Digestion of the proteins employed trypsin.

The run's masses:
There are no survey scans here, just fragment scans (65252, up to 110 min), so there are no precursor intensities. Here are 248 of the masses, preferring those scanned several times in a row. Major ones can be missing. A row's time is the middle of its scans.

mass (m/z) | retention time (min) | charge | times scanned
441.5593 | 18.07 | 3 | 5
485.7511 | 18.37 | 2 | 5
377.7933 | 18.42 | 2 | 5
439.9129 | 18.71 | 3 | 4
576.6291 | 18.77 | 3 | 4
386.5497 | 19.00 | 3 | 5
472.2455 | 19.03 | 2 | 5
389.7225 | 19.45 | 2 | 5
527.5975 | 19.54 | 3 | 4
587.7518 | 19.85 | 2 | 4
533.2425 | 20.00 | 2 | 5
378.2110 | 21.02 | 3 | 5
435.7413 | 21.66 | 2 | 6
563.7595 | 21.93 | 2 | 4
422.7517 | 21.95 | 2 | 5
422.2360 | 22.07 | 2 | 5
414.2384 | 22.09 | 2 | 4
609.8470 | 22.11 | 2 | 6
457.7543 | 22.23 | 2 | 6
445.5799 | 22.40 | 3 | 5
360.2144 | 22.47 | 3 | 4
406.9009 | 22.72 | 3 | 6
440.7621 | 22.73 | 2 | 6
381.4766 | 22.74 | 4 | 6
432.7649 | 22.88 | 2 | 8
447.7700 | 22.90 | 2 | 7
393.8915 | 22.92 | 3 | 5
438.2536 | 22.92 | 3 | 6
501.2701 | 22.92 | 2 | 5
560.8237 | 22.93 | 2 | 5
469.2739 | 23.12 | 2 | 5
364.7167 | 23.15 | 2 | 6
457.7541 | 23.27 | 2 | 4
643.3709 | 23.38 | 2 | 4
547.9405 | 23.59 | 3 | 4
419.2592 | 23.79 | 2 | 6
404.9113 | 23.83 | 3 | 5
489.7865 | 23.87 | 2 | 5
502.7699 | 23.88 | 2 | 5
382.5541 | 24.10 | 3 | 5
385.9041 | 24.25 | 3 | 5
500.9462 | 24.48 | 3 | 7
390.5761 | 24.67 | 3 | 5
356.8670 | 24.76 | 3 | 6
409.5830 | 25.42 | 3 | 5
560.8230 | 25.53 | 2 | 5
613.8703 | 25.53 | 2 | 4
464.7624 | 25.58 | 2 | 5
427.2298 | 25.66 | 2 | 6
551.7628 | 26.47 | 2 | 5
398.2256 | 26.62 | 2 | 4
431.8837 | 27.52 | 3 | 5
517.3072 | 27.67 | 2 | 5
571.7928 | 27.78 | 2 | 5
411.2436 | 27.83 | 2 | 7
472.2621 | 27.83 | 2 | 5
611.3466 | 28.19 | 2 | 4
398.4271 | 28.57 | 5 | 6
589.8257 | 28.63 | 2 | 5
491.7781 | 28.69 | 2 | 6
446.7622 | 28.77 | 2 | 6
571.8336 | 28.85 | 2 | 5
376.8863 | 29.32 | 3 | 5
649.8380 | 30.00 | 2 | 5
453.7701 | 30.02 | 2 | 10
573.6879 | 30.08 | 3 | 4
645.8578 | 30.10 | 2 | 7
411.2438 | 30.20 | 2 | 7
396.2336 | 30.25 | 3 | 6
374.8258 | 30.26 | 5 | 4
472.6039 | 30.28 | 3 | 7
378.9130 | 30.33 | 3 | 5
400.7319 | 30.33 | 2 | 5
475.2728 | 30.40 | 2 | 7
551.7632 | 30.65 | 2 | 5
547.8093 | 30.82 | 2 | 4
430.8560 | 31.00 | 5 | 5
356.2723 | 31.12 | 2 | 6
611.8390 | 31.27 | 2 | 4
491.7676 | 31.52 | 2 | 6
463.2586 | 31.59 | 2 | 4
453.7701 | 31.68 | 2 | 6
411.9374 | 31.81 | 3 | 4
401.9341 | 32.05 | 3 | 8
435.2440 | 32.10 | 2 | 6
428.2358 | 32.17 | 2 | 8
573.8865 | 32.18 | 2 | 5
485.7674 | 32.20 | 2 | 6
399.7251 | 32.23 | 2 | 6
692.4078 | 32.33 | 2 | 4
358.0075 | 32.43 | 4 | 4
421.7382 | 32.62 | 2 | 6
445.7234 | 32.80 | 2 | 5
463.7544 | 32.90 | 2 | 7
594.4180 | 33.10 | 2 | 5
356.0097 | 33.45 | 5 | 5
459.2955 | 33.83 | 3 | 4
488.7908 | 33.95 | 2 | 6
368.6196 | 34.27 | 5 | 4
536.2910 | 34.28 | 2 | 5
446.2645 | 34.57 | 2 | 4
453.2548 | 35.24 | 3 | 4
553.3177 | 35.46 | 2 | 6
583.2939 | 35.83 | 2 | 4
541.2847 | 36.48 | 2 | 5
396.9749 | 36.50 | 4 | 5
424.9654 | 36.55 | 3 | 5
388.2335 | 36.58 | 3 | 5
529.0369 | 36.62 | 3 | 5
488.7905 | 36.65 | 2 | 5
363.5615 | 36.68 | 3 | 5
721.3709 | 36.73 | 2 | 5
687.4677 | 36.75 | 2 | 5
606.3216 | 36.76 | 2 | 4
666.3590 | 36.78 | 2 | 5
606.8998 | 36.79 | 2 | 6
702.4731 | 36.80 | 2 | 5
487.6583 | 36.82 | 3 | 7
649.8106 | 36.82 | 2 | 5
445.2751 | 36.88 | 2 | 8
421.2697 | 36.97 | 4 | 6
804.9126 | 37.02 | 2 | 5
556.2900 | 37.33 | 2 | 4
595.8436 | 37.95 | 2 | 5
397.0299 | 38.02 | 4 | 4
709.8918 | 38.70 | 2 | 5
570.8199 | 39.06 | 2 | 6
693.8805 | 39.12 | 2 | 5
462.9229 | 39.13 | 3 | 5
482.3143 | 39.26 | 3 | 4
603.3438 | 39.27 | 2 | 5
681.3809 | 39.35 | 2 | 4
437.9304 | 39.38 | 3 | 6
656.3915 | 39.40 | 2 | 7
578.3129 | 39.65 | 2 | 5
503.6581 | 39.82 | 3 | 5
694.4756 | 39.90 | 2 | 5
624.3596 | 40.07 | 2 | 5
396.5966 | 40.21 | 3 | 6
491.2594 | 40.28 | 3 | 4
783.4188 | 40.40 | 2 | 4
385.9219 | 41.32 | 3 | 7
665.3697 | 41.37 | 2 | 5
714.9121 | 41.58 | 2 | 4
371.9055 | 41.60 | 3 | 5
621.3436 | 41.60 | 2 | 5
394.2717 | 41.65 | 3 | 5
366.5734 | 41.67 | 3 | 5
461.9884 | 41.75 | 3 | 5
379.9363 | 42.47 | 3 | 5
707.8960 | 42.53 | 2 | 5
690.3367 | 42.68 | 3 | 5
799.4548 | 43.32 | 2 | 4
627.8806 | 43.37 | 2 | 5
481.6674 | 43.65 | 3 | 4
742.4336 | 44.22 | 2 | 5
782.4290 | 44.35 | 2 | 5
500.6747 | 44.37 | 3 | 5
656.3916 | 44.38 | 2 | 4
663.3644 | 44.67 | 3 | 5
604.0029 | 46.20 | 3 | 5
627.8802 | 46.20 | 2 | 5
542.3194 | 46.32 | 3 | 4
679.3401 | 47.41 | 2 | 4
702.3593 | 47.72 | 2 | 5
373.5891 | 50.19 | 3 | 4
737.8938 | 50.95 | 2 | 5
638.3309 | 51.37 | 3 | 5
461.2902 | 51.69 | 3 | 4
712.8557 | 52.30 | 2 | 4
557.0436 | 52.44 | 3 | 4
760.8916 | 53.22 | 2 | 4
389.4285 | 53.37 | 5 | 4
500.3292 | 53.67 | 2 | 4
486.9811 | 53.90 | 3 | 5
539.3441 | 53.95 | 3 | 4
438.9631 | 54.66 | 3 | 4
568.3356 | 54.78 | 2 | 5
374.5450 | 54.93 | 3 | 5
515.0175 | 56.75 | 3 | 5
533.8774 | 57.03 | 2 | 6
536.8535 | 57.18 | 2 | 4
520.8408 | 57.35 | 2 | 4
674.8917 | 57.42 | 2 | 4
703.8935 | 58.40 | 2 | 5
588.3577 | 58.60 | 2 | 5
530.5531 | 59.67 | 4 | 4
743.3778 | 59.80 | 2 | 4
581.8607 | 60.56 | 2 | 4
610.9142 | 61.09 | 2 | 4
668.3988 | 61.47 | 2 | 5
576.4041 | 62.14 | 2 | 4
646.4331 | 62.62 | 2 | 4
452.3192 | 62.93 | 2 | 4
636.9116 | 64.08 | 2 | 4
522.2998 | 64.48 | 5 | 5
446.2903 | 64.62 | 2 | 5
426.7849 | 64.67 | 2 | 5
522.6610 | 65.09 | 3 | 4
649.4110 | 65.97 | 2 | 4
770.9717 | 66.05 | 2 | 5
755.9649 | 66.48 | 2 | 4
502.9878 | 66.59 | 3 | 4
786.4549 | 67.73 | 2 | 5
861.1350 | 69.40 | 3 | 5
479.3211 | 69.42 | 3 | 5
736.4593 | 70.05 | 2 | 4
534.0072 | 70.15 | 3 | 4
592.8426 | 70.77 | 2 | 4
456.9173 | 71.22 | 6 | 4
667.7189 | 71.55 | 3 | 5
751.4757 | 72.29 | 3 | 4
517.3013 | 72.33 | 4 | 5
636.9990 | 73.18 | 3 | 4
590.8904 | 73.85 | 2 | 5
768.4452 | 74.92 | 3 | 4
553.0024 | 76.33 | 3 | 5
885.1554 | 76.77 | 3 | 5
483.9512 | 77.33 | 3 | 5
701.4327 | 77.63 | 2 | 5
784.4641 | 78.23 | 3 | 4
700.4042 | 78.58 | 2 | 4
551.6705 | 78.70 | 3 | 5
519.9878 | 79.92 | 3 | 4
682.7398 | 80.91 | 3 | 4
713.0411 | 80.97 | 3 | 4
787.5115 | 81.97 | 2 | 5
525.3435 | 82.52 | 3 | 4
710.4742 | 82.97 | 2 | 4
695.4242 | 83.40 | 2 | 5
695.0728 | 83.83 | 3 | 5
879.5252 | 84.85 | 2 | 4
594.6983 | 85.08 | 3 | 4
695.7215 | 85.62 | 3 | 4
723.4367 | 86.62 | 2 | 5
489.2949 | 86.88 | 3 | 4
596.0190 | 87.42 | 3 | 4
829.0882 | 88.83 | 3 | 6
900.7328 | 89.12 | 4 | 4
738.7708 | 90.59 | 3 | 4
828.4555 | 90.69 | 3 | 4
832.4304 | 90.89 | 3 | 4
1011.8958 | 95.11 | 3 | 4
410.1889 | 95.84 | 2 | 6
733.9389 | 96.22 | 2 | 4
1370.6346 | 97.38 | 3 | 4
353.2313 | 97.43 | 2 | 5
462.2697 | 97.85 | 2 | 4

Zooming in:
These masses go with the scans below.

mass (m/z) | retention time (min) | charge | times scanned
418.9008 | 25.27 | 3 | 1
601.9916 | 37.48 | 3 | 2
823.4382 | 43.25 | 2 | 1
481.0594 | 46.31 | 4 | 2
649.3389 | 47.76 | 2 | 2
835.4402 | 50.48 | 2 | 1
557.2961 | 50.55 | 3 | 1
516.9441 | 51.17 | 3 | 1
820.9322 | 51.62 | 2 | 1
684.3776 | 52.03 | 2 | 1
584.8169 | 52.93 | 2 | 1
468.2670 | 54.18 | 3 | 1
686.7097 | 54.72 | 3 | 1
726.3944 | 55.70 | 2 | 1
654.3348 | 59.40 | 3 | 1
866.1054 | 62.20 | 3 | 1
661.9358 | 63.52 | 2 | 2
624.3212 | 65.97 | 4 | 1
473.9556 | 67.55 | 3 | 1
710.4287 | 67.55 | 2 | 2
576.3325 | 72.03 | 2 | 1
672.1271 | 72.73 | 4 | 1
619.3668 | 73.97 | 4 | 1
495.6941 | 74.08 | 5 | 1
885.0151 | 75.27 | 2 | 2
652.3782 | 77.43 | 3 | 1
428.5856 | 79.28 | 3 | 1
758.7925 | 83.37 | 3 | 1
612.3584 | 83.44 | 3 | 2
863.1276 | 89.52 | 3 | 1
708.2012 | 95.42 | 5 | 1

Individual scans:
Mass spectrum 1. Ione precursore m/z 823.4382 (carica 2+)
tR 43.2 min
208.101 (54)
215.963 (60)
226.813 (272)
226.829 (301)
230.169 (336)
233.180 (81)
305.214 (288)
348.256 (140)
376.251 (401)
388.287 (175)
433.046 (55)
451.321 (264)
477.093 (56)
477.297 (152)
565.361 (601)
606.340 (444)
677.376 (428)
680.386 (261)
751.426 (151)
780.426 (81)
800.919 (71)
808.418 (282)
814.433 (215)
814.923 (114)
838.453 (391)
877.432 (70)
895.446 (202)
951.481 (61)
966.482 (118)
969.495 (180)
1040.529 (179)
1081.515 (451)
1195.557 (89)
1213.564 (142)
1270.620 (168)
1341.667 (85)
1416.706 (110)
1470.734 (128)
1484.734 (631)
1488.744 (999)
Annotated peaks: 305.214 tag ion, 348.256 a1, 376.251 b1, 451.321 y1, 477.297 b2, 565.361 y2, 606.340 b3, 677.376 b4, 680.386 y3, 751.426 y4, 780.426 a5, 808.418 b5, 814.433 precursor-H2O²⁺, 814.923 precursor-NH3²⁺, 838.453 y5, 877.432 b6-H2O, 895.446 b6, 951.481 y6-H2O, 966.482 b7, 969.495 y6, 1040.529 y7, 1081.515 b8, 1195.557 b9, 1270.620 y9
Leading candidate: [TMTpro]-ATEAMSADNK[TMTpro] [99%]

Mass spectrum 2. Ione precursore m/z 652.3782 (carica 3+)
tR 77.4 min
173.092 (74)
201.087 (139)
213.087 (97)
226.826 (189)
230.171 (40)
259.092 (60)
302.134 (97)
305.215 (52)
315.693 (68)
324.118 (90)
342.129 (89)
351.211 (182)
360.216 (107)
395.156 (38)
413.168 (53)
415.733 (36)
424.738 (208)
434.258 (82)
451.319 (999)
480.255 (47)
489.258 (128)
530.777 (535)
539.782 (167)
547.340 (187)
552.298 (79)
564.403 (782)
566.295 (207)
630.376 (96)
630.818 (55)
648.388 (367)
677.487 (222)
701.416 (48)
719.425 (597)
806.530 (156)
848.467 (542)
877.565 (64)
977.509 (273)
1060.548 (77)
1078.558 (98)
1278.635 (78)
Annotated peaks: 173.092 internal TA, 201.087 internal AE, 259.092 internal EE, 302.134 internal TAE, 305.215 tag ion, 434.258 b1, 451.319 y1, 547.340 b2, 564.403 y2, 630.376 b3-H2O, 648.388 b3, 677.487 y3, 701.416 b4-H2O, 719.425 b4, 806.530 y4, 848.467 b5, 877.565 y5, 977.509 b6, 1060.548 b7-H2O, 1078.558 b7, 1278.635 b9
Leading candidate: [TMTpro]-EITAEETAELLK[TMTpro] [99%]

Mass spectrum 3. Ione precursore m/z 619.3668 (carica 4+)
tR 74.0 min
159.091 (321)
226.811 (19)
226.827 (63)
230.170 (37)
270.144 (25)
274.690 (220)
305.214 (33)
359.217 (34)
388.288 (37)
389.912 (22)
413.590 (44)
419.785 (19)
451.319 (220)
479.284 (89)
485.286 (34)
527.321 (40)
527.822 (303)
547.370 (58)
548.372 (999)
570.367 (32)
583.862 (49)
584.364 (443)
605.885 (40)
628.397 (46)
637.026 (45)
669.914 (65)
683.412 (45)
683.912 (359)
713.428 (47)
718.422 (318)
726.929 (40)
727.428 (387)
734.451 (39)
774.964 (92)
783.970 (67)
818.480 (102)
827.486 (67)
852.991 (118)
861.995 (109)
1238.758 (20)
Annotated peaks: 159.091 imm. W, 274.690 y2²⁺, 305.214 tag ion, 359.217 y3-NH3²⁺, 419.785 b2²⁺, 451.319 y1, 527.822 b4²⁺, 548.372 y2, 584.364 b5²⁺, 683.912 b7²⁺, 718.422 b8-H2O²⁺, 727.428 b8²⁺, 734.451 y3, 774.964 b9-H2O²⁺, 783.970 b9²⁺, 818.480 b10-H2O²⁺, 827.486 b10²⁺, 861.995 b11-H2O²⁺, 1238.758 b6
Leading candidate: [TMTpro]-K[TMTpro]TSELAQSLSSWPK[TMTpro] [99%]

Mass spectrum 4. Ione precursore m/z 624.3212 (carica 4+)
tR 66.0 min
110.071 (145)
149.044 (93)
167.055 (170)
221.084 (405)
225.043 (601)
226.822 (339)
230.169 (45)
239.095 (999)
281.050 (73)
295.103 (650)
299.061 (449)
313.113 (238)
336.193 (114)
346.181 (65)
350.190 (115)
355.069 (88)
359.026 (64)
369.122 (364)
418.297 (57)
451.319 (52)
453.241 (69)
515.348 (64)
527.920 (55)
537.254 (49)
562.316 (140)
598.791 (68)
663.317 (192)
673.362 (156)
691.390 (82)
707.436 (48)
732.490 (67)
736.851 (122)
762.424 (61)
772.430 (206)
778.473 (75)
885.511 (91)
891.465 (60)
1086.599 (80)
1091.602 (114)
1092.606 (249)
Annotated peaks: 110.071 imm. H, 346.181 y3, 350.190 b4²⁺, 537.254 b12³⁺, 562.316 b3, 598.791 b9²⁺, 663.317 b10²⁺, 673.362 y6, 736.851 b11²⁺, 772.430 y7, 885.511 y8
Leading candidate: [TMTpro]-EAGHVDGPEEFHLVIVDNGR [90%]

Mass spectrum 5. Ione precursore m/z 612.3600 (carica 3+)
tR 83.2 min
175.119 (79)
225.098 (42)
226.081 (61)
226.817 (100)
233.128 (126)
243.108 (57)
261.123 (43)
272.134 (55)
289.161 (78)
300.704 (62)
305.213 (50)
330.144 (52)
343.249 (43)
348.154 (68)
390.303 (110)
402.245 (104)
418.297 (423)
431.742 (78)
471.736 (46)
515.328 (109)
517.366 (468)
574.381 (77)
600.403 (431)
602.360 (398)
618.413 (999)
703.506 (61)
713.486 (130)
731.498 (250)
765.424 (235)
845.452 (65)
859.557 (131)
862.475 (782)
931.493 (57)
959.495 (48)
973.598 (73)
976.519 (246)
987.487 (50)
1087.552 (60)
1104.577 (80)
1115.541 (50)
Annotated peaks: 175.119 y1, 233.128 internal PY-CO, 243.108 internal QN, 261.123 internal PY, 272.134 y2-NH3, 289.161 y2, 305.213 tag ion, 330.144 internal PYS-H2O, 348.154 internal PYS, 390.303 a1, 402.245 y3, 418.297 b1, 431.742 y7²⁺, 515.328 y4, 517.366 b2, 600.403 b3-H2O, 602.360 y5, 618.413 b3, 703.506 a4, 713.486 b4-H2O, 731.498 b4, 765.424 y6, 845.452 y7-NH3, 859.557 b5, 862.475 y7, 959.495 y8-NH3, 973.598 b6, 976.519 y8, 1087.552 y9-NH3, 1104.577 y9
Leading candidate: [TMTpro]-IVTIQNPYSLLNR [99%]

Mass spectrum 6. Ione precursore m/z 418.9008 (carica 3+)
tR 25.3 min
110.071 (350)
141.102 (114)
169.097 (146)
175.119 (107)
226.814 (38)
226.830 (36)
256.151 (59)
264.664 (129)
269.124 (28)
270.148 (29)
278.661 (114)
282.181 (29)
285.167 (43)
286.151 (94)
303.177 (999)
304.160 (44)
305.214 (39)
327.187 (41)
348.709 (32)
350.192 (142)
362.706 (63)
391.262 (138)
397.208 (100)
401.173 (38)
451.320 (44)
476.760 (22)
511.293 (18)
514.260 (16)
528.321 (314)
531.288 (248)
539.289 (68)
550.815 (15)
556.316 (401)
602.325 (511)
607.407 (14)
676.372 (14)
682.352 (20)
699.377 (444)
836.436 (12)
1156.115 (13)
Annotated peaks: 110.071 imm. H, 141.102 internal PA-CO, 169.097 internal PA, 175.119 y1, 270.148 b2-NH3²⁺, 278.661 b2²⁺, 282.181 internal PAI, 285.167 y2-H2O, 286.151 y2-NH3, 303.177 y2, 305.214 tag ion, 327.187 b3²⁺, 350.192 y6²⁺, 362.706 b4²⁺, 391.262 a1, 397.208 internal PAID, 401.173 y3-NH3, 476.760 b6²⁺, 514.260 y4-NH3, 528.321 a2, 531.288 y4, 539.289 b2-NH3, 556.316 b2, 602.325 y5, 682.352 y6-NH3, 699.377 y6, 836.436 y7
Leading candidate: [TMTpro]-NHPAIDQR [99%]

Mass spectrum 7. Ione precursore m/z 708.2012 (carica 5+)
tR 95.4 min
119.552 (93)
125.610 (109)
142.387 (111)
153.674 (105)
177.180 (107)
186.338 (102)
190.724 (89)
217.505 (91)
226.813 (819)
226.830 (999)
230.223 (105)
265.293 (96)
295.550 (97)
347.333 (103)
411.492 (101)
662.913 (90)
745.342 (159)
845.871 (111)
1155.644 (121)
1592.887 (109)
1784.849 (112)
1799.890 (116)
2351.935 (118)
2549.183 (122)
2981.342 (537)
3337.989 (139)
Annotated peaks: -
Leading candidate: no reliable match

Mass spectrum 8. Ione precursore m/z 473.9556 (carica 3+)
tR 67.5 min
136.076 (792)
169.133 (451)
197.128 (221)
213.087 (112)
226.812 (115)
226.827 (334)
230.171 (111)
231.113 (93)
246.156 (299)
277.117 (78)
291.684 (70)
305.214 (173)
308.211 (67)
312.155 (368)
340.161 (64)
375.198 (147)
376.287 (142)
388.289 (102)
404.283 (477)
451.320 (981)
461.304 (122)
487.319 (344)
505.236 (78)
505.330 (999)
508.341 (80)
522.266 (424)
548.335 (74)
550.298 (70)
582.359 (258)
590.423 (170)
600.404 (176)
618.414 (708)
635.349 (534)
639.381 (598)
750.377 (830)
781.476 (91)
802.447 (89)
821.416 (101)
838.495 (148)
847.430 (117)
Annotated peaks: 136.076 imm. Y, 291.684 y2²⁺, 305.214 tag ion, 376.287 a1, 404.283 b1, 451.320 y1, 487.319 b2-H2O, 505.330 b2, 582.359 y2, 590.423 a3, 600.404 b3-H2O, 618.414 b3, 639.381 y3, 781.476 b4, 802.447 y4, 838.495 b5
Leading candidate: [TMTpro]-VTIYGMK[TMTpro] [99%]

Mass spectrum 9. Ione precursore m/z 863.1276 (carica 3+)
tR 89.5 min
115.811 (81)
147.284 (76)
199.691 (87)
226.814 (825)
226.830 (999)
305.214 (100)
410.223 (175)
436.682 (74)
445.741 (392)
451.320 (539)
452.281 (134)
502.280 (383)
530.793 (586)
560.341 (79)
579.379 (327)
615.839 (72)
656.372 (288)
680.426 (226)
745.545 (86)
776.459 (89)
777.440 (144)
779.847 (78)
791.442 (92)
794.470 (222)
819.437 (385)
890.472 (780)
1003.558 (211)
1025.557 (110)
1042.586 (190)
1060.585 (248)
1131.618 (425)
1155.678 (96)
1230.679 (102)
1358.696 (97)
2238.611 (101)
Annotated peaks: 305.214 tag ion, 451.320 y1, 452.281 b1, 579.379 y2, 656.372 b3, 680.426 y3, 776.459 y4-H2O, 777.440 y4-NH3, 791.442 a4, 794.470 y4, 819.437 b4, 890.472 b5, 1003.558 b6, 1025.557 y6-NH3, 1042.586 y6, 1060.585 b7, 1131.618 b8, 1230.679 b9
Leading candidate: [TMTpro]-FFGYALGAVEGETFNTQK[TMTpro] [99%]

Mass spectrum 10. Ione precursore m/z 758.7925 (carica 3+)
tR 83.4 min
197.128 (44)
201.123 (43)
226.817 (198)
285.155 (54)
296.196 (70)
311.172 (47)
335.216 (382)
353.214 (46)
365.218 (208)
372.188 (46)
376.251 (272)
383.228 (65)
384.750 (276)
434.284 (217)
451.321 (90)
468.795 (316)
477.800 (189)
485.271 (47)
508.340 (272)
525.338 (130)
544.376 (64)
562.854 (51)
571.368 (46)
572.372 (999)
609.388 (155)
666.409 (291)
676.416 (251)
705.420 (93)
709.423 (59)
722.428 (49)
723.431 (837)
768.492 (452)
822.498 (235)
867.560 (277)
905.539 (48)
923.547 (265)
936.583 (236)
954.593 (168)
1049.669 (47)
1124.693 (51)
Annotated peaks: 197.128 internal PV, 201.123 internal SI, 285.155 internal IGN, 296.196 internal VPV, 353.214 y5-H2O²⁺, 372.188 internal SIGN, 376.251 b1, 383.228 internal PVVS, 451.321 y1, 508.340 y2, 544.376 a3, 572.372 b3, 609.388 y3, 666.409 y4, 705.420 y5-H2O, 723.431 y5, 768.492 b5, 822.498 y6, 867.560 b6, 905.539 y7-H2O, 923.547 y7, 936.583 b7-H2O, 954.593 b7, 1049.669 b8-H2O, 1124.693 b9
Leading candidate: [TMTpro]-APVPVVSIGNLTVGGTGK[TMTpro] [99%]

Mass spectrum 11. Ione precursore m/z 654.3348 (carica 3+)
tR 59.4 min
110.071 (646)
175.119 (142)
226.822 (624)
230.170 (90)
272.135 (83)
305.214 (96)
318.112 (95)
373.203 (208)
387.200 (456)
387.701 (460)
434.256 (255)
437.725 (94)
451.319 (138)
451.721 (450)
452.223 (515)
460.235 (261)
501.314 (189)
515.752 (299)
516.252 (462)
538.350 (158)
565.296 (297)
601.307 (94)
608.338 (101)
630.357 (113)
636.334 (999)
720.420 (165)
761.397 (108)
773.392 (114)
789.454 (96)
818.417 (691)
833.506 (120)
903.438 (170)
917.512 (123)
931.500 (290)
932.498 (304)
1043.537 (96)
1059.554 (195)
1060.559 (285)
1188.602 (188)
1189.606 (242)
Annotated peaks: 110.071 imm. H, 175.119 y1, 272.135 y2-NH3, 305.214 tag ion, 318.112 internal GME, 387.200 b4²⁺, 387.701 b4²⁺ 13C, 434.256 b1, 451.721 b5²⁺, 452.223 b5²⁺ 13C, 501.314 y4, 515.752 b6²⁺, 565.296 b2, 608.338 a3, 630.357 y5, 636.334 b3, 761.397 y6, 773.392 b4, 818.417 y7, 931.500 y8, 932.498 y8 13C, 1059.554 y9, 1188.602 y10, 1189.606 y10 13C
Leading candidate: [TMTpro]-EMAHQ[Deamidated]QIGMEVLNR [95%]

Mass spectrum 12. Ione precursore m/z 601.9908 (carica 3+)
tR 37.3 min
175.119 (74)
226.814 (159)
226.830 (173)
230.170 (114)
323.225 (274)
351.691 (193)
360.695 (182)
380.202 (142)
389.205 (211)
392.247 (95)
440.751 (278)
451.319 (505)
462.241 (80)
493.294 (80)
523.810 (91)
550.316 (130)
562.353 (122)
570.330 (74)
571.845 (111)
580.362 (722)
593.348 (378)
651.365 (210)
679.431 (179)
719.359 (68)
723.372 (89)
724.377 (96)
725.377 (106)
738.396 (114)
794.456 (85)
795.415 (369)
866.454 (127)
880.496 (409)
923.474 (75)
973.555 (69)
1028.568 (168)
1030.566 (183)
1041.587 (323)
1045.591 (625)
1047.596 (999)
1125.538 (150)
Annotated peaks: 392.247 b1, 451.319 y1, 493.294 b2, 550.316 b3, 562.353 y2-H2O, 580.362 y2, 651.365 b4, 679.431 y3, 738.396 b5, 794.456 y4, 795.415 b6, 866.454 b7, 923.474 b8, 1125.538 b10
Leading candidate: [TMTpro]-STGTSGAGSDVEK[TMTpro] [99%]

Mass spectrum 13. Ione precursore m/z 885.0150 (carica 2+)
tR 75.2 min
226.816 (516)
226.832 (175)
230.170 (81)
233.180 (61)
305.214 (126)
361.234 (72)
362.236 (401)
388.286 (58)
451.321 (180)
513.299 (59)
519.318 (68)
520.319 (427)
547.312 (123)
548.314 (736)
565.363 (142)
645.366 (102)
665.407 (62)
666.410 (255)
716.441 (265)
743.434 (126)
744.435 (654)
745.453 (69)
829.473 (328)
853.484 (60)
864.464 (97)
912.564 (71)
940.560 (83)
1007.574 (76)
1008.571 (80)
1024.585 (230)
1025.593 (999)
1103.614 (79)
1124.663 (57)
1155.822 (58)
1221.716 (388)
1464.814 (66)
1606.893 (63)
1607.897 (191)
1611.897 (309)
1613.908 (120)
Annotated peaks: 305.214 tag ion, 362.236 b1, 451.321 y1, 513.299 y6²⁺, 520.319 a2, 548.314 b2, 565.363 y2, 645.366 b3, 666.410 y3, 716.441 a4, 744.435 b4, 829.473 y4, 912.564 a6, 940.560 b6, 1007.574 y6-H2O, 1008.571 y6-NH3, 1025.593 y6, 1103.614 b7, 1124.663 y7, 1221.716 y8
Leading candidate: [TMTpro]-GWPVPVYTNK[TMTpro] [99%]

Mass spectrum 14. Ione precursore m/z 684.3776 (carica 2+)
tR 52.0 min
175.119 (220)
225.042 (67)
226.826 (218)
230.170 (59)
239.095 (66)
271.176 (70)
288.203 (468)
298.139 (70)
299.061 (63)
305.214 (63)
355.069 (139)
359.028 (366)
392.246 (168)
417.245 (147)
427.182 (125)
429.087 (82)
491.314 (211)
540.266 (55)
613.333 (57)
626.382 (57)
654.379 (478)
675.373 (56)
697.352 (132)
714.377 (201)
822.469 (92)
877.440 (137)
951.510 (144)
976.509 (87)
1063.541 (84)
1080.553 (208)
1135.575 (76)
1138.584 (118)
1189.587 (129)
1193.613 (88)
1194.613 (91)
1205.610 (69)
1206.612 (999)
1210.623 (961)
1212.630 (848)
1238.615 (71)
Annotated peaks: 175.119 y1, 271.176 y2-NH3, 288.203 y2, 298.139 internal PAE, 305.214 tag ion, 392.246 b1, 417.245 y3, 427.182 internal PAEE, 491.314 b2, 540.266 internal PAEEI, 626.382 a3, 654.379 b3, 675.373 precursor-H2O²⁺, 697.352 y6-NH3, 714.377 y6, 822.469 b5, 877.440 y7, 951.510 b6, 976.509 y8, 1080.553 b7
Leading candidate: [TMTpro]-SVYPAEEIR [99%]

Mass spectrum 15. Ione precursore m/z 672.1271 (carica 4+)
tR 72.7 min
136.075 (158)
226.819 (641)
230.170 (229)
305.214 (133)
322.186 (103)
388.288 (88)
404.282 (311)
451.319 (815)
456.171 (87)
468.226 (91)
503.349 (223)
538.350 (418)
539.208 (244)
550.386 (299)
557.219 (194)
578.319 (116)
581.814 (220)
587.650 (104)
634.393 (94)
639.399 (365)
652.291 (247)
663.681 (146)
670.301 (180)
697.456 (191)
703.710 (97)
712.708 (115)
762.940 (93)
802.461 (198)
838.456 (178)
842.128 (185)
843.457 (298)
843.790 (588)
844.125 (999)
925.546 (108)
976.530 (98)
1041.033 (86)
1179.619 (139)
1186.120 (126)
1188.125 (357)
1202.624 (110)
Annotated peaks: 305.214 tag ion, 404.282 b1, 451.319 y1, 503.349 b2, 550.386 y2, 634.393 b3, 697.456 y3, 925.546 y5
Leading candidate: [TMTpro]-VVMTGPSK[TMTpro]DNTPMFVK[TMTpro] + a sodium ion in place of a proton (+21.982 Da) (site open) [90%]

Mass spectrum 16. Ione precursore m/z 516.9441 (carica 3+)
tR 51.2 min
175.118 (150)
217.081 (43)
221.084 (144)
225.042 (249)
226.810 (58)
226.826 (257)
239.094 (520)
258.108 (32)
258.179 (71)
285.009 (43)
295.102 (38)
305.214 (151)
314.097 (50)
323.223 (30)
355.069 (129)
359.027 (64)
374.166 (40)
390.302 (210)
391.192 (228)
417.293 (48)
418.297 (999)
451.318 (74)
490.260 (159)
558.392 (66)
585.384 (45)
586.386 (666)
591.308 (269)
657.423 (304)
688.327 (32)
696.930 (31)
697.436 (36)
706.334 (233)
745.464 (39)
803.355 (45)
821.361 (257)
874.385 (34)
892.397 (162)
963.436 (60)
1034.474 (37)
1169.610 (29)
Annotated peaks: 175.118 y1, 217.081 internal DT, 258.108 internal AAD, 305.214 tag ion, 374.166 y3-NH3, 390.302 a1, 391.192 y3, 418.297 b1, 490.260 y4, 558.392 a3, 586.386 b3, 591.308 y5, 657.423 b4, 688.327 y6-H2O, 706.334 y6, 803.355 y7-H2O, 821.361 y7, 874.385 y8-H2O, 892.397 y8, 963.436 y9, 1034.474 y10
Leading candidate: [TMTpro]-IPAAADDTVTDR [99%]

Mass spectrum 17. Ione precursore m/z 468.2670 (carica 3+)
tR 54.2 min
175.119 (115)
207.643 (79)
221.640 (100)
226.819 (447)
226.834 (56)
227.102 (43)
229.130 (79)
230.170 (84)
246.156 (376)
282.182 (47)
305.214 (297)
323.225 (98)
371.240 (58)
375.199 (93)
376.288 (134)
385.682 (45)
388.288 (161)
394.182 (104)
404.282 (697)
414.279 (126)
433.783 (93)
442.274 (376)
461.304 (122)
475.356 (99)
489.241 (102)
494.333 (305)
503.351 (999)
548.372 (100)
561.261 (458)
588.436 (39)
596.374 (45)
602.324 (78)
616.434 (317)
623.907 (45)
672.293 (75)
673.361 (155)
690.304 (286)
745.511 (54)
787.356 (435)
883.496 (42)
Annotated peaks: 175.119 y1, 227.102 internal PE, 229.130 y2-NH3, 246.156 y2, 305.214 tag ion, 375.199 y3, 376.288 a1, 394.182 y7²⁺, 404.282 b1, 475.356 a2, 503.351 b2, 561.261 y5, 588.436 a3, 616.434 b3, 672.293 y6-H2O, 690.304 y6, 787.356 y7
Leading candidate: [TMTpro]-VVLPEGEEAR [99%]
Probably co-isolated: [TMTpro]-HLK[TMTpro]PIALAGDAR [z=4] - 489.241 y5, 602.324 y6, 673.361 y7, 883.496 y9

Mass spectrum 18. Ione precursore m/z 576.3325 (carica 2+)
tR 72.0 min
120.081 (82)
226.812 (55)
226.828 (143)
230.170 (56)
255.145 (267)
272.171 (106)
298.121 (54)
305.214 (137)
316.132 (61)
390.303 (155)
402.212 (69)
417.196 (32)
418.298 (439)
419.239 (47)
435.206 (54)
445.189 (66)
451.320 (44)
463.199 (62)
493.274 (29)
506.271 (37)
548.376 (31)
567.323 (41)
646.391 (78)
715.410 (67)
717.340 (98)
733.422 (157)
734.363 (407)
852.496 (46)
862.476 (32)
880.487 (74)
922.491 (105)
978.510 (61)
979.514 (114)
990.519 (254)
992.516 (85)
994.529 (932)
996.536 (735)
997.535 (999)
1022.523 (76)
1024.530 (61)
Annotated peaks: 120.081 imm. F, 255.145 y2-NH3, 272.171 y2, 298.121 internal PMS-H2O, 305.214 tag ion, 316.132 internal PMS, 390.303 a1, 402.212 y3-NH3, 418.298 b1, 419.239 y3, 463.199 internal PMSF, 506.271 y4, 567.323 precursor-H2O²⁺, 646.391 b3, 715.410 b4-H2O, 717.340 y6-NH3, 733.422 b4, 734.363 y6, 852.496 a5, 862.476 b5-H2O, 880.487 b5
Leading candidate: [TMTpro]-LPMSFPR [98%]

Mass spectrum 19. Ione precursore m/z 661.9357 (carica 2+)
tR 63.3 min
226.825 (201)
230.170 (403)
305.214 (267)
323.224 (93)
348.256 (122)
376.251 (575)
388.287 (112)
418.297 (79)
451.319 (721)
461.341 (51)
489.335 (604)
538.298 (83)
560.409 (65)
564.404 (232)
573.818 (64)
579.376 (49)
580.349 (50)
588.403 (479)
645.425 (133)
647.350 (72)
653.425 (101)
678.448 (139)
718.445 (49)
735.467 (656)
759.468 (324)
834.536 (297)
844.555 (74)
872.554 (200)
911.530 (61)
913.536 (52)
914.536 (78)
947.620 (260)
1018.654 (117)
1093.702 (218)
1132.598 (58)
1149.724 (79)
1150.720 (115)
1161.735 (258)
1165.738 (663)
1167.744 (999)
Annotated peaks: 305.214 tag ion, 348.256 a1, 376.251 b1, 451.319 y1, 461.341 a2, 489.335 b2, 560.409 a3, 564.404 y2, 588.403 b3, 645.425 b4, 653.425 precursor-NH3²⁺, 678.448 y3, 718.445 y4-NH3, 735.467 y4, 759.468 b5, 834.536 y5, 844.555 a6, 872.554 b6, 947.620 y6
Leading candidate: [TMTpro]-ALVGNLK[TMTpro] [90%]

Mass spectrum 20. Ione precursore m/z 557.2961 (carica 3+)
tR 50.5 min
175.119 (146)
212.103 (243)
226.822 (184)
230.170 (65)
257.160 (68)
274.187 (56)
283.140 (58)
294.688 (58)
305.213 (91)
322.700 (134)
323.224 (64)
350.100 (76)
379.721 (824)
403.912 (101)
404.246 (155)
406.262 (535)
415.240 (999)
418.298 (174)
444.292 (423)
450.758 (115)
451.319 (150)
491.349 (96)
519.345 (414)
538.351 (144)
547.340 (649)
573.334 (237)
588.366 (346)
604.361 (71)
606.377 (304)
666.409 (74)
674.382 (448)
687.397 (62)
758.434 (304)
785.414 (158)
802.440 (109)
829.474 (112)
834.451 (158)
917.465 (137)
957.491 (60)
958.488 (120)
Annotated peaks: 175.119 y1, 257.160 y2-NH3, 274.187 y2, 305.213 tag ion, 350.100 internal SM[Oxidation]D, 406.262 b1, 444.292 y4, 491.349 a2, 519.345 b2, 573.334 y5, 588.366 b3-H2O, 606.377 b3, 674.382 y6, 785.414 y7-NH3, 802.440 y7, 917.465 y8
Leading candidate: [TMTpro]-TISM[Oxidation]DQTEGLVR [99%]

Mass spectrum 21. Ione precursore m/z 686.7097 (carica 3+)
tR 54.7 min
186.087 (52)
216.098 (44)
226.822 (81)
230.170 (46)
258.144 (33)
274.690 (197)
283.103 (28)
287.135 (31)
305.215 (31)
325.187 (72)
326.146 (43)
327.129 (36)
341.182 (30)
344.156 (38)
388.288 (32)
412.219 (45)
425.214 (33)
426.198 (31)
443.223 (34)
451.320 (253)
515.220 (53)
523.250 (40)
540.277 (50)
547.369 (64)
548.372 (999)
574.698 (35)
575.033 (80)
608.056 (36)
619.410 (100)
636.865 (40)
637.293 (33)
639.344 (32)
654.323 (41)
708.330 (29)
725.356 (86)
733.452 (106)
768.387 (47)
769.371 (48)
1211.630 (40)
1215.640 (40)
Annotated peaks: 186.087 b2, 216.098 internal NT, 258.144 internal TGV, 274.690 y2²⁺, 287.135 b3, 305.215 tag ion, 325.187 internal PIN, 326.146 b4-H2O, 327.129 b4-NH3, 344.156 b4, 412.219 internal PINS, 425.214 b5-H2O, 426.198 b5-NH3, 443.223 b5, 451.320 y1, 540.277 internal PINSQ, 548.372 y2, 619.410 y3, 636.865 y9²⁺, 639.344 b7-H2O, 654.323 internal PINSQN, 733.452 y4, 768.387 b8-H2O, 769.371 b8-NH3
Leading candidate: ANTGVTLEPINSQNAPK[TMTpro] [99%]

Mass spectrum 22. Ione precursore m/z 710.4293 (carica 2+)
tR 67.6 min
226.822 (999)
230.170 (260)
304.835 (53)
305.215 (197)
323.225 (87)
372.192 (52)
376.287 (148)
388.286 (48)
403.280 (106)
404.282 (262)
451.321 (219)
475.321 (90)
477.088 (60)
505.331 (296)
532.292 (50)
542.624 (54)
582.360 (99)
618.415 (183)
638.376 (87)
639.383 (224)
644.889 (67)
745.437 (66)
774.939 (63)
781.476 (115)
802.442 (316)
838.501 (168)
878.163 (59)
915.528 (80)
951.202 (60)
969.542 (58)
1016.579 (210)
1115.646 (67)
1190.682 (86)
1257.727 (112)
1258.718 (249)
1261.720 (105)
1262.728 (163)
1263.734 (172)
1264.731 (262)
The same neutral mass as scan 8, at another charge and at about the same time. The peaks in common include that scan's b2, b3, b4, b5, y1, y2, y3 and y4.
Annotated peaks: 305.215 tag ion, 376.287 a1, 404.282 b1, 451.321 y1, 505.331 b2, 582.360 y2, 618.415 b3, 639.383 y3, 781.476 b4, 802.442 y4, 838.501 b5, 915.528 y5, 969.542 b6, 1016.579 y6
Leading candidate: [TMTpro]-VTIYGMK[TMTpro] [99%]

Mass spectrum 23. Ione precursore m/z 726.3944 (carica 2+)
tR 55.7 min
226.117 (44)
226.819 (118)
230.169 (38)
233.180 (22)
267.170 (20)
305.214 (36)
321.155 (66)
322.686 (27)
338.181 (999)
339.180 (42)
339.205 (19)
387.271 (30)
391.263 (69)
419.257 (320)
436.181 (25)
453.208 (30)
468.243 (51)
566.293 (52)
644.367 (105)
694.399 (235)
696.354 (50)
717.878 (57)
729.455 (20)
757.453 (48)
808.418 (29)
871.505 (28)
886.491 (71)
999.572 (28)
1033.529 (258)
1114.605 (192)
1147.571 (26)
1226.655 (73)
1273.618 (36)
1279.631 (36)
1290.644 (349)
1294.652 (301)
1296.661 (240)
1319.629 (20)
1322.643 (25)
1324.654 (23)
Annotated peaks: 226.117 internal PQ, 305.214 tag ion, 321.155 y2-NH3, 338.181 y2, 391.263 a1, 419.257 b1, 436.181 y3-NH3, 453.208 y3, 468.243 internal PQIE, 566.293 y4, 644.367 b3, 696.354 internal PQIEID, 717.878 precursor-NH3²⁺, 729.455 a4, 757.453 b4, 808.418 y6, 886.491 b5, 999.572 b6, 1033.529 y8, 1114.605 b7
Leading candidate: [TMTpro]-NPQIEIDYR [99%]

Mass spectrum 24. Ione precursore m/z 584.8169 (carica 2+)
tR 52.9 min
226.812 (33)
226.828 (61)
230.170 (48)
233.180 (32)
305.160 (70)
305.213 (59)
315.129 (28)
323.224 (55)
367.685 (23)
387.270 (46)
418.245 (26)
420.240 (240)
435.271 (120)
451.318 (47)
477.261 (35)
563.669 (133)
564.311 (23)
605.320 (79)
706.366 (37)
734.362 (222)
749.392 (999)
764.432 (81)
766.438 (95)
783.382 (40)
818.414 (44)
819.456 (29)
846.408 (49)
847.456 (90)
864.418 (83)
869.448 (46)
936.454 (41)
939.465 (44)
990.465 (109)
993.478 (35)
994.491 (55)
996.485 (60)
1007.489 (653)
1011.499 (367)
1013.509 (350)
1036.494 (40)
Annotated peaks: 305.160 y2-NH3, 305.213 tag ion, 315.129 internal GQE, 418.245 y3-NH3, 420.240 b1, 435.271 y3, 477.261 b2, 564.311 y4, 605.320 b3, 706.366 a4, 734.362 b4, 749.392 y6
Leading candidate: [TMTpro]-N[Deamidated]GQELFR [99%]

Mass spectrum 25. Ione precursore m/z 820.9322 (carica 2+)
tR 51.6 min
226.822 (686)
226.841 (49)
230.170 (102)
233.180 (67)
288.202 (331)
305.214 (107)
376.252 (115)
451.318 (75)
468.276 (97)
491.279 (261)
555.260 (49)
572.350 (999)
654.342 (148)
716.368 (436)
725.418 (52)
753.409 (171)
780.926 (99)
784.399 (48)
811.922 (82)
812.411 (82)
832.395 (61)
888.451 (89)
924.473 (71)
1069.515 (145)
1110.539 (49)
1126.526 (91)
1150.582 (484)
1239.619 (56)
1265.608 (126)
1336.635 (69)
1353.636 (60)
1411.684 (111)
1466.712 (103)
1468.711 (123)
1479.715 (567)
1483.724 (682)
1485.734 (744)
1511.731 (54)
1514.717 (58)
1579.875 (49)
Annotated peaks: 305.214 tag ion, 376.252 b1, 491.279 b2, 572.350 y6, 654.342 b3, 725.418 a4, 753.409 b4, 784.399 y8-NH3, 811.922 precursor-H2O²⁺, 812.411 precursor-NH3²⁺, 888.451 y9, 1069.515 b7, 1126.526 b8, 1150.582 y11, 1239.619 b9, 1265.608 y12
Leading candidate: [TMTpro]-ADYVSNDGIVAGR [99%]

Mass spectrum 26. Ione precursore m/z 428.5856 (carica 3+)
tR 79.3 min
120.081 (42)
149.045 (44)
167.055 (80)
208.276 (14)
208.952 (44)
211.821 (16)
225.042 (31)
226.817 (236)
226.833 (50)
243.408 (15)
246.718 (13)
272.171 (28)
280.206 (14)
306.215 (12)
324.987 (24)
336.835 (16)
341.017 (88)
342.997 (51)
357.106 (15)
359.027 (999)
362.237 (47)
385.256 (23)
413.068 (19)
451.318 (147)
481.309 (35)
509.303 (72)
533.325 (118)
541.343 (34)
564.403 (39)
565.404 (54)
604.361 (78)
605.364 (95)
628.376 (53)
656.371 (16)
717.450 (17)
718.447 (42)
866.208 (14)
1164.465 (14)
Annotated peaks: 120.081 imm. F, 272.171 y2, 362.237 b1, 385.256 y3, 481.309 a2, 509.303 b2, 541.343 y5, 628.376 y6, 656.371 b3
Leading candidate: [TMTpro]-GFFSGVIPR [55%]; else [TMTpro]-GFFSGVLPR [35%]
The I/L forms fit the peaks equally well.

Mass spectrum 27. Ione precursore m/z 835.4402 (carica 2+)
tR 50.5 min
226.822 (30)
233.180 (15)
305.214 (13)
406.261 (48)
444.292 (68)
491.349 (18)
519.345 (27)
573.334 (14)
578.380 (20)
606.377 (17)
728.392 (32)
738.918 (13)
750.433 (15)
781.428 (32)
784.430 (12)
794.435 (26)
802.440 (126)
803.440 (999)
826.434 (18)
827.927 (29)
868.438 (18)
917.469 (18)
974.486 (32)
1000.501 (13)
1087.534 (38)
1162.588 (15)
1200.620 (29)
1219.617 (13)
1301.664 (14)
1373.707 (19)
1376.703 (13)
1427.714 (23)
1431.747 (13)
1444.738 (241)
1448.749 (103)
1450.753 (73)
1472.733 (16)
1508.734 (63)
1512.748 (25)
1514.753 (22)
The same neutral mass as scan 20, at another charge and at about the same time. Shared peaks include scan 20's b1, b2, b3, y4, y5, y7 and y8.
Annotated peaks: 305.214 tag ion, 406.261 b1, 444.292 y4, 491.349 a2, 519.345 b2, 573.334 y5, 578.380 a3, 606.377 b3, 784.430 y7-H2O, 802.440 y7, 803.440 precursor-CH4SO²⁺, 826.434 precursor-H2O²⁺, 868.438 b5, 917.469 y8, 1000.501 y9-CH4SO, 1087.534 y10-CH4SO, 1162.588 b8-CH4SO, 1200.620 y11-CH4SO, 1219.617 b9-CH4SO
Leading candidate: [TMTpro]-TISM[Oxidation]DQTEGLVR [99%]

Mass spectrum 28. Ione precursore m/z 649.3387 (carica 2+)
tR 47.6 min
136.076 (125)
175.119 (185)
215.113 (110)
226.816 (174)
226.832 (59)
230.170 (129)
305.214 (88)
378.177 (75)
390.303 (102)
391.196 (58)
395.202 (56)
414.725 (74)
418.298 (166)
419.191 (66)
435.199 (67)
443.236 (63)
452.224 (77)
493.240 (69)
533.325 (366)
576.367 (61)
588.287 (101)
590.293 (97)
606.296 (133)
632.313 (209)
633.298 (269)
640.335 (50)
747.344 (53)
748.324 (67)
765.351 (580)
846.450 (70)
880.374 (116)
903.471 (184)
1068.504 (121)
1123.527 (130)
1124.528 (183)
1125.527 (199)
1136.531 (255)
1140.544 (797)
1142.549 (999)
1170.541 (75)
Annotated peaks: 136.076 imm. Y, 175.119 y1, 215.113 y2-NH3, 305.214 tag ion, 378.177 y3-NH3, 390.303 a1, 395.202 y3, 418.298 b1, 419.191 internal PTGY, 435.199 y4-NH3, 452.224 y4, 533.325 b2, 632.313 y6-H2O, 633.298 y6-NH3, 640.335 precursor-H2O²⁺, 747.344 y7-H2O, 748.324 y7-NH3, 765.351 y7, 846.450 b5, 880.374 y8, 903.471 b6
Leading candidate: [TMTpro]-LDDPTGYGR [99%]

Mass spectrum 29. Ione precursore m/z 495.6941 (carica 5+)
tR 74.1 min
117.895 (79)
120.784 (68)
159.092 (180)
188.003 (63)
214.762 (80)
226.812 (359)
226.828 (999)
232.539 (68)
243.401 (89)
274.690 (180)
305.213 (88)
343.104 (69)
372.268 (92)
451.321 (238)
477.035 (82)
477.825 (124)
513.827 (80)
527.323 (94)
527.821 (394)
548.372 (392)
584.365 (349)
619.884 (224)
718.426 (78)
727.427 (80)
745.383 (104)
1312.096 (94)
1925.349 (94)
The same neutral mass as scan 3, in a different charge state and at about the same time. Recurring here: that scan's b4²⁺, b5²⁺, b8²⁺, y1, y2 and y2²⁺.
Annotated peaks: 159.092 imm. W, 274.690 y2²⁺, 305.213 tag ion, 451.321 y1, 527.821 b4²⁺, 548.372 y2, 584.365 b5²⁺, 619.884 b6²⁺, 718.426 b8-H2O²⁺, 727.427 b8²⁺
Leading candidate: [TMTpro]-K[TMTpro]TSELAQSLSSWPK[TMTpro] [90%]

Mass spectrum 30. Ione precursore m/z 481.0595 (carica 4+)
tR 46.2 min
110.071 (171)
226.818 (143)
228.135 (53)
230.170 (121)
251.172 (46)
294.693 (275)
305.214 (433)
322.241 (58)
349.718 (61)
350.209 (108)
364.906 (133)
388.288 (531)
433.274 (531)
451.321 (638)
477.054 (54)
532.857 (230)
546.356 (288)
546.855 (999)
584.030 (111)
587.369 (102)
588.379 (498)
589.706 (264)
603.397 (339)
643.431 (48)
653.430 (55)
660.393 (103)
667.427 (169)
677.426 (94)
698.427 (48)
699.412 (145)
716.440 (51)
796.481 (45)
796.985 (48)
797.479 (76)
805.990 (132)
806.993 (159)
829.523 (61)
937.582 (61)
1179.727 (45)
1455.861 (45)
Annotated peaks: 110.071 imm. H, 228.135 internal LN, 294.693 y2²⁺, 305.214 tag ion, 350.209 y3-NH3²⁺, 433.274 b1, 451.321 y1, 546.356 b2, 546.855 b4²⁺, 588.379 y2, 603.397 b5²⁺, 667.427 b6²⁺, 698.427 y3-H2O, 699.412 y3-NH3, 716.440 y3, 829.523 y4
Leading candidate: [TMTpro]-QLNK[TMTpro]LQHK[TMTpro] [99%]

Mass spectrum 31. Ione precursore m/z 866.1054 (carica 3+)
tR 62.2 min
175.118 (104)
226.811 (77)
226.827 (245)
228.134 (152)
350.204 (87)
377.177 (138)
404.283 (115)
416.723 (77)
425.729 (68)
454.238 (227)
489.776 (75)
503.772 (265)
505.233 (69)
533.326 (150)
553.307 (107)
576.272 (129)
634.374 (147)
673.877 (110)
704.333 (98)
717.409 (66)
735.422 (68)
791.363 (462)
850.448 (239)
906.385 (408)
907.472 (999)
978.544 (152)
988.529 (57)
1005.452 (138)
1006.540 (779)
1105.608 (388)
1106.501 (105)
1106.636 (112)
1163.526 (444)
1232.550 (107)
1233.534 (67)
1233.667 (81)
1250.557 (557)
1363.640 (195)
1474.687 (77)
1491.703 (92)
Annotated peaks: 175.118 y1, 228.134 internal VQ, 377.177 y3, 404.283 b1, 505.233 y4, 533.326 b2, 576.272 y5, 634.374 b3, 704.333 y6, 717.409 b4-H2O, 735.422 b4, 791.363 y7, 850.448 b5, 906.385 y8, 907.472 b6, 978.544 a7, 988.529 b7-H2O, 1005.452 y9, 1006.540 b7, 1105.608 b8, 1106.501 y10, 1163.526 y11, 1232.550 y12-H2O, 1233.534 y12-NH3, 1233.667 b9, 1250.557 y12, 1363.640 y13, 1474.687 y14-NH3, 1491.703 y14
Leading candidate: [TMTpro]-VETTDGVVQLSGTVDSQAQSDR [99%]

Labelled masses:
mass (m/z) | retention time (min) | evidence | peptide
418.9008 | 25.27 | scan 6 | [TMTpro]-NHPAIDQR
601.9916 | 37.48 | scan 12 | [TMTpro]-STGTSGAGSDVEK[TMTpro]
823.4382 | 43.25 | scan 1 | [TMTpro]-ATEAMSADNK[TMTpro]
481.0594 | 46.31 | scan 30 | [TMTpro]-QLNK[TMTpro]LQHK[TMTpro]
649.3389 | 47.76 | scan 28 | [TMTpro]-LDDPTGYGR
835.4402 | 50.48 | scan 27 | [TMTpro]-TISM[Oxidation]DQTEGLVR
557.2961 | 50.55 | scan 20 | [TMTpro]-TISM[Oxidation]DQTEGLVR
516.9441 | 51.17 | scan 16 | [TMTpro]-IPAAADDTVTDR
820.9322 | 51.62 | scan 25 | [TMTpro]-ADYVSNDGIVAGR
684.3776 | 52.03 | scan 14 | [TMTpro]-SVYPAEEIR
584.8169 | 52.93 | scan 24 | [TMTpro]-N[Deamidated]GQELFR
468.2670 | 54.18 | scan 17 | [TMTpro]-VVLPEGEEAR
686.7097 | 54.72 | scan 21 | ANTGVTLEPINSQNAPK[TMTpro]
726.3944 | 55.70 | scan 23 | [TMTpro]-NPQIEIDYR
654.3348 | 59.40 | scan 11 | [TMTpro]-EMAHQ[Deamidated]QIGMEVLNR
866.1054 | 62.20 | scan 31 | [TMTpro]-VETTDGVVQLSGTVDSQAQSDR
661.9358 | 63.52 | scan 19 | [TMTpro]-ALVGNLK[TMTpro]
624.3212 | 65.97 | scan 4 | [TMTpro]-EAGHVDGPEEFHLVIVDNGR
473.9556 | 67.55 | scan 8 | [TMTpro]-VTIYGMK[TMTpro]
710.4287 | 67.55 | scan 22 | [TMTpro]-VTIYGMK[TMTpro]
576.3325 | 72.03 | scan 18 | [TMTpro]-LPMSFPR
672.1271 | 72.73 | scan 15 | [TMTpro]-VVMTGPSK[TMTpro]DNTPMFVK[TMTpro] plus a sodium ion in place of a proton (+21.982 Da), site not determined
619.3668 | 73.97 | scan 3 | [TMTpro]-K[TMTpro]TSELAQSLSSWPK[TMTpro]
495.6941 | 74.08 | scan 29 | [TMTpro]-K[TMTpro]TSELAQSLSSWPK[TMTpro]
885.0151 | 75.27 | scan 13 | [TMTpro]-GWPVPVYTNK[TMTpro]
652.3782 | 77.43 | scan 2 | [TMTpro]-EITAEETAELLK[TMTpro]
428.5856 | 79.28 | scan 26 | [TMTpro]-GFFSGVIPR (I or L uncertain)
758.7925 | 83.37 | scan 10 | [TMTpro]-APVPVVSIGNLTVGGTGK[TMTpro]
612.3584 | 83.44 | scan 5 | [TMTpro]-IVTIQNPYSLLNR
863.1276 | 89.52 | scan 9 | [TMTpro]-FFGYALGAVEGETFNTQK[TMTpro]
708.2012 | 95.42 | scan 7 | not assigned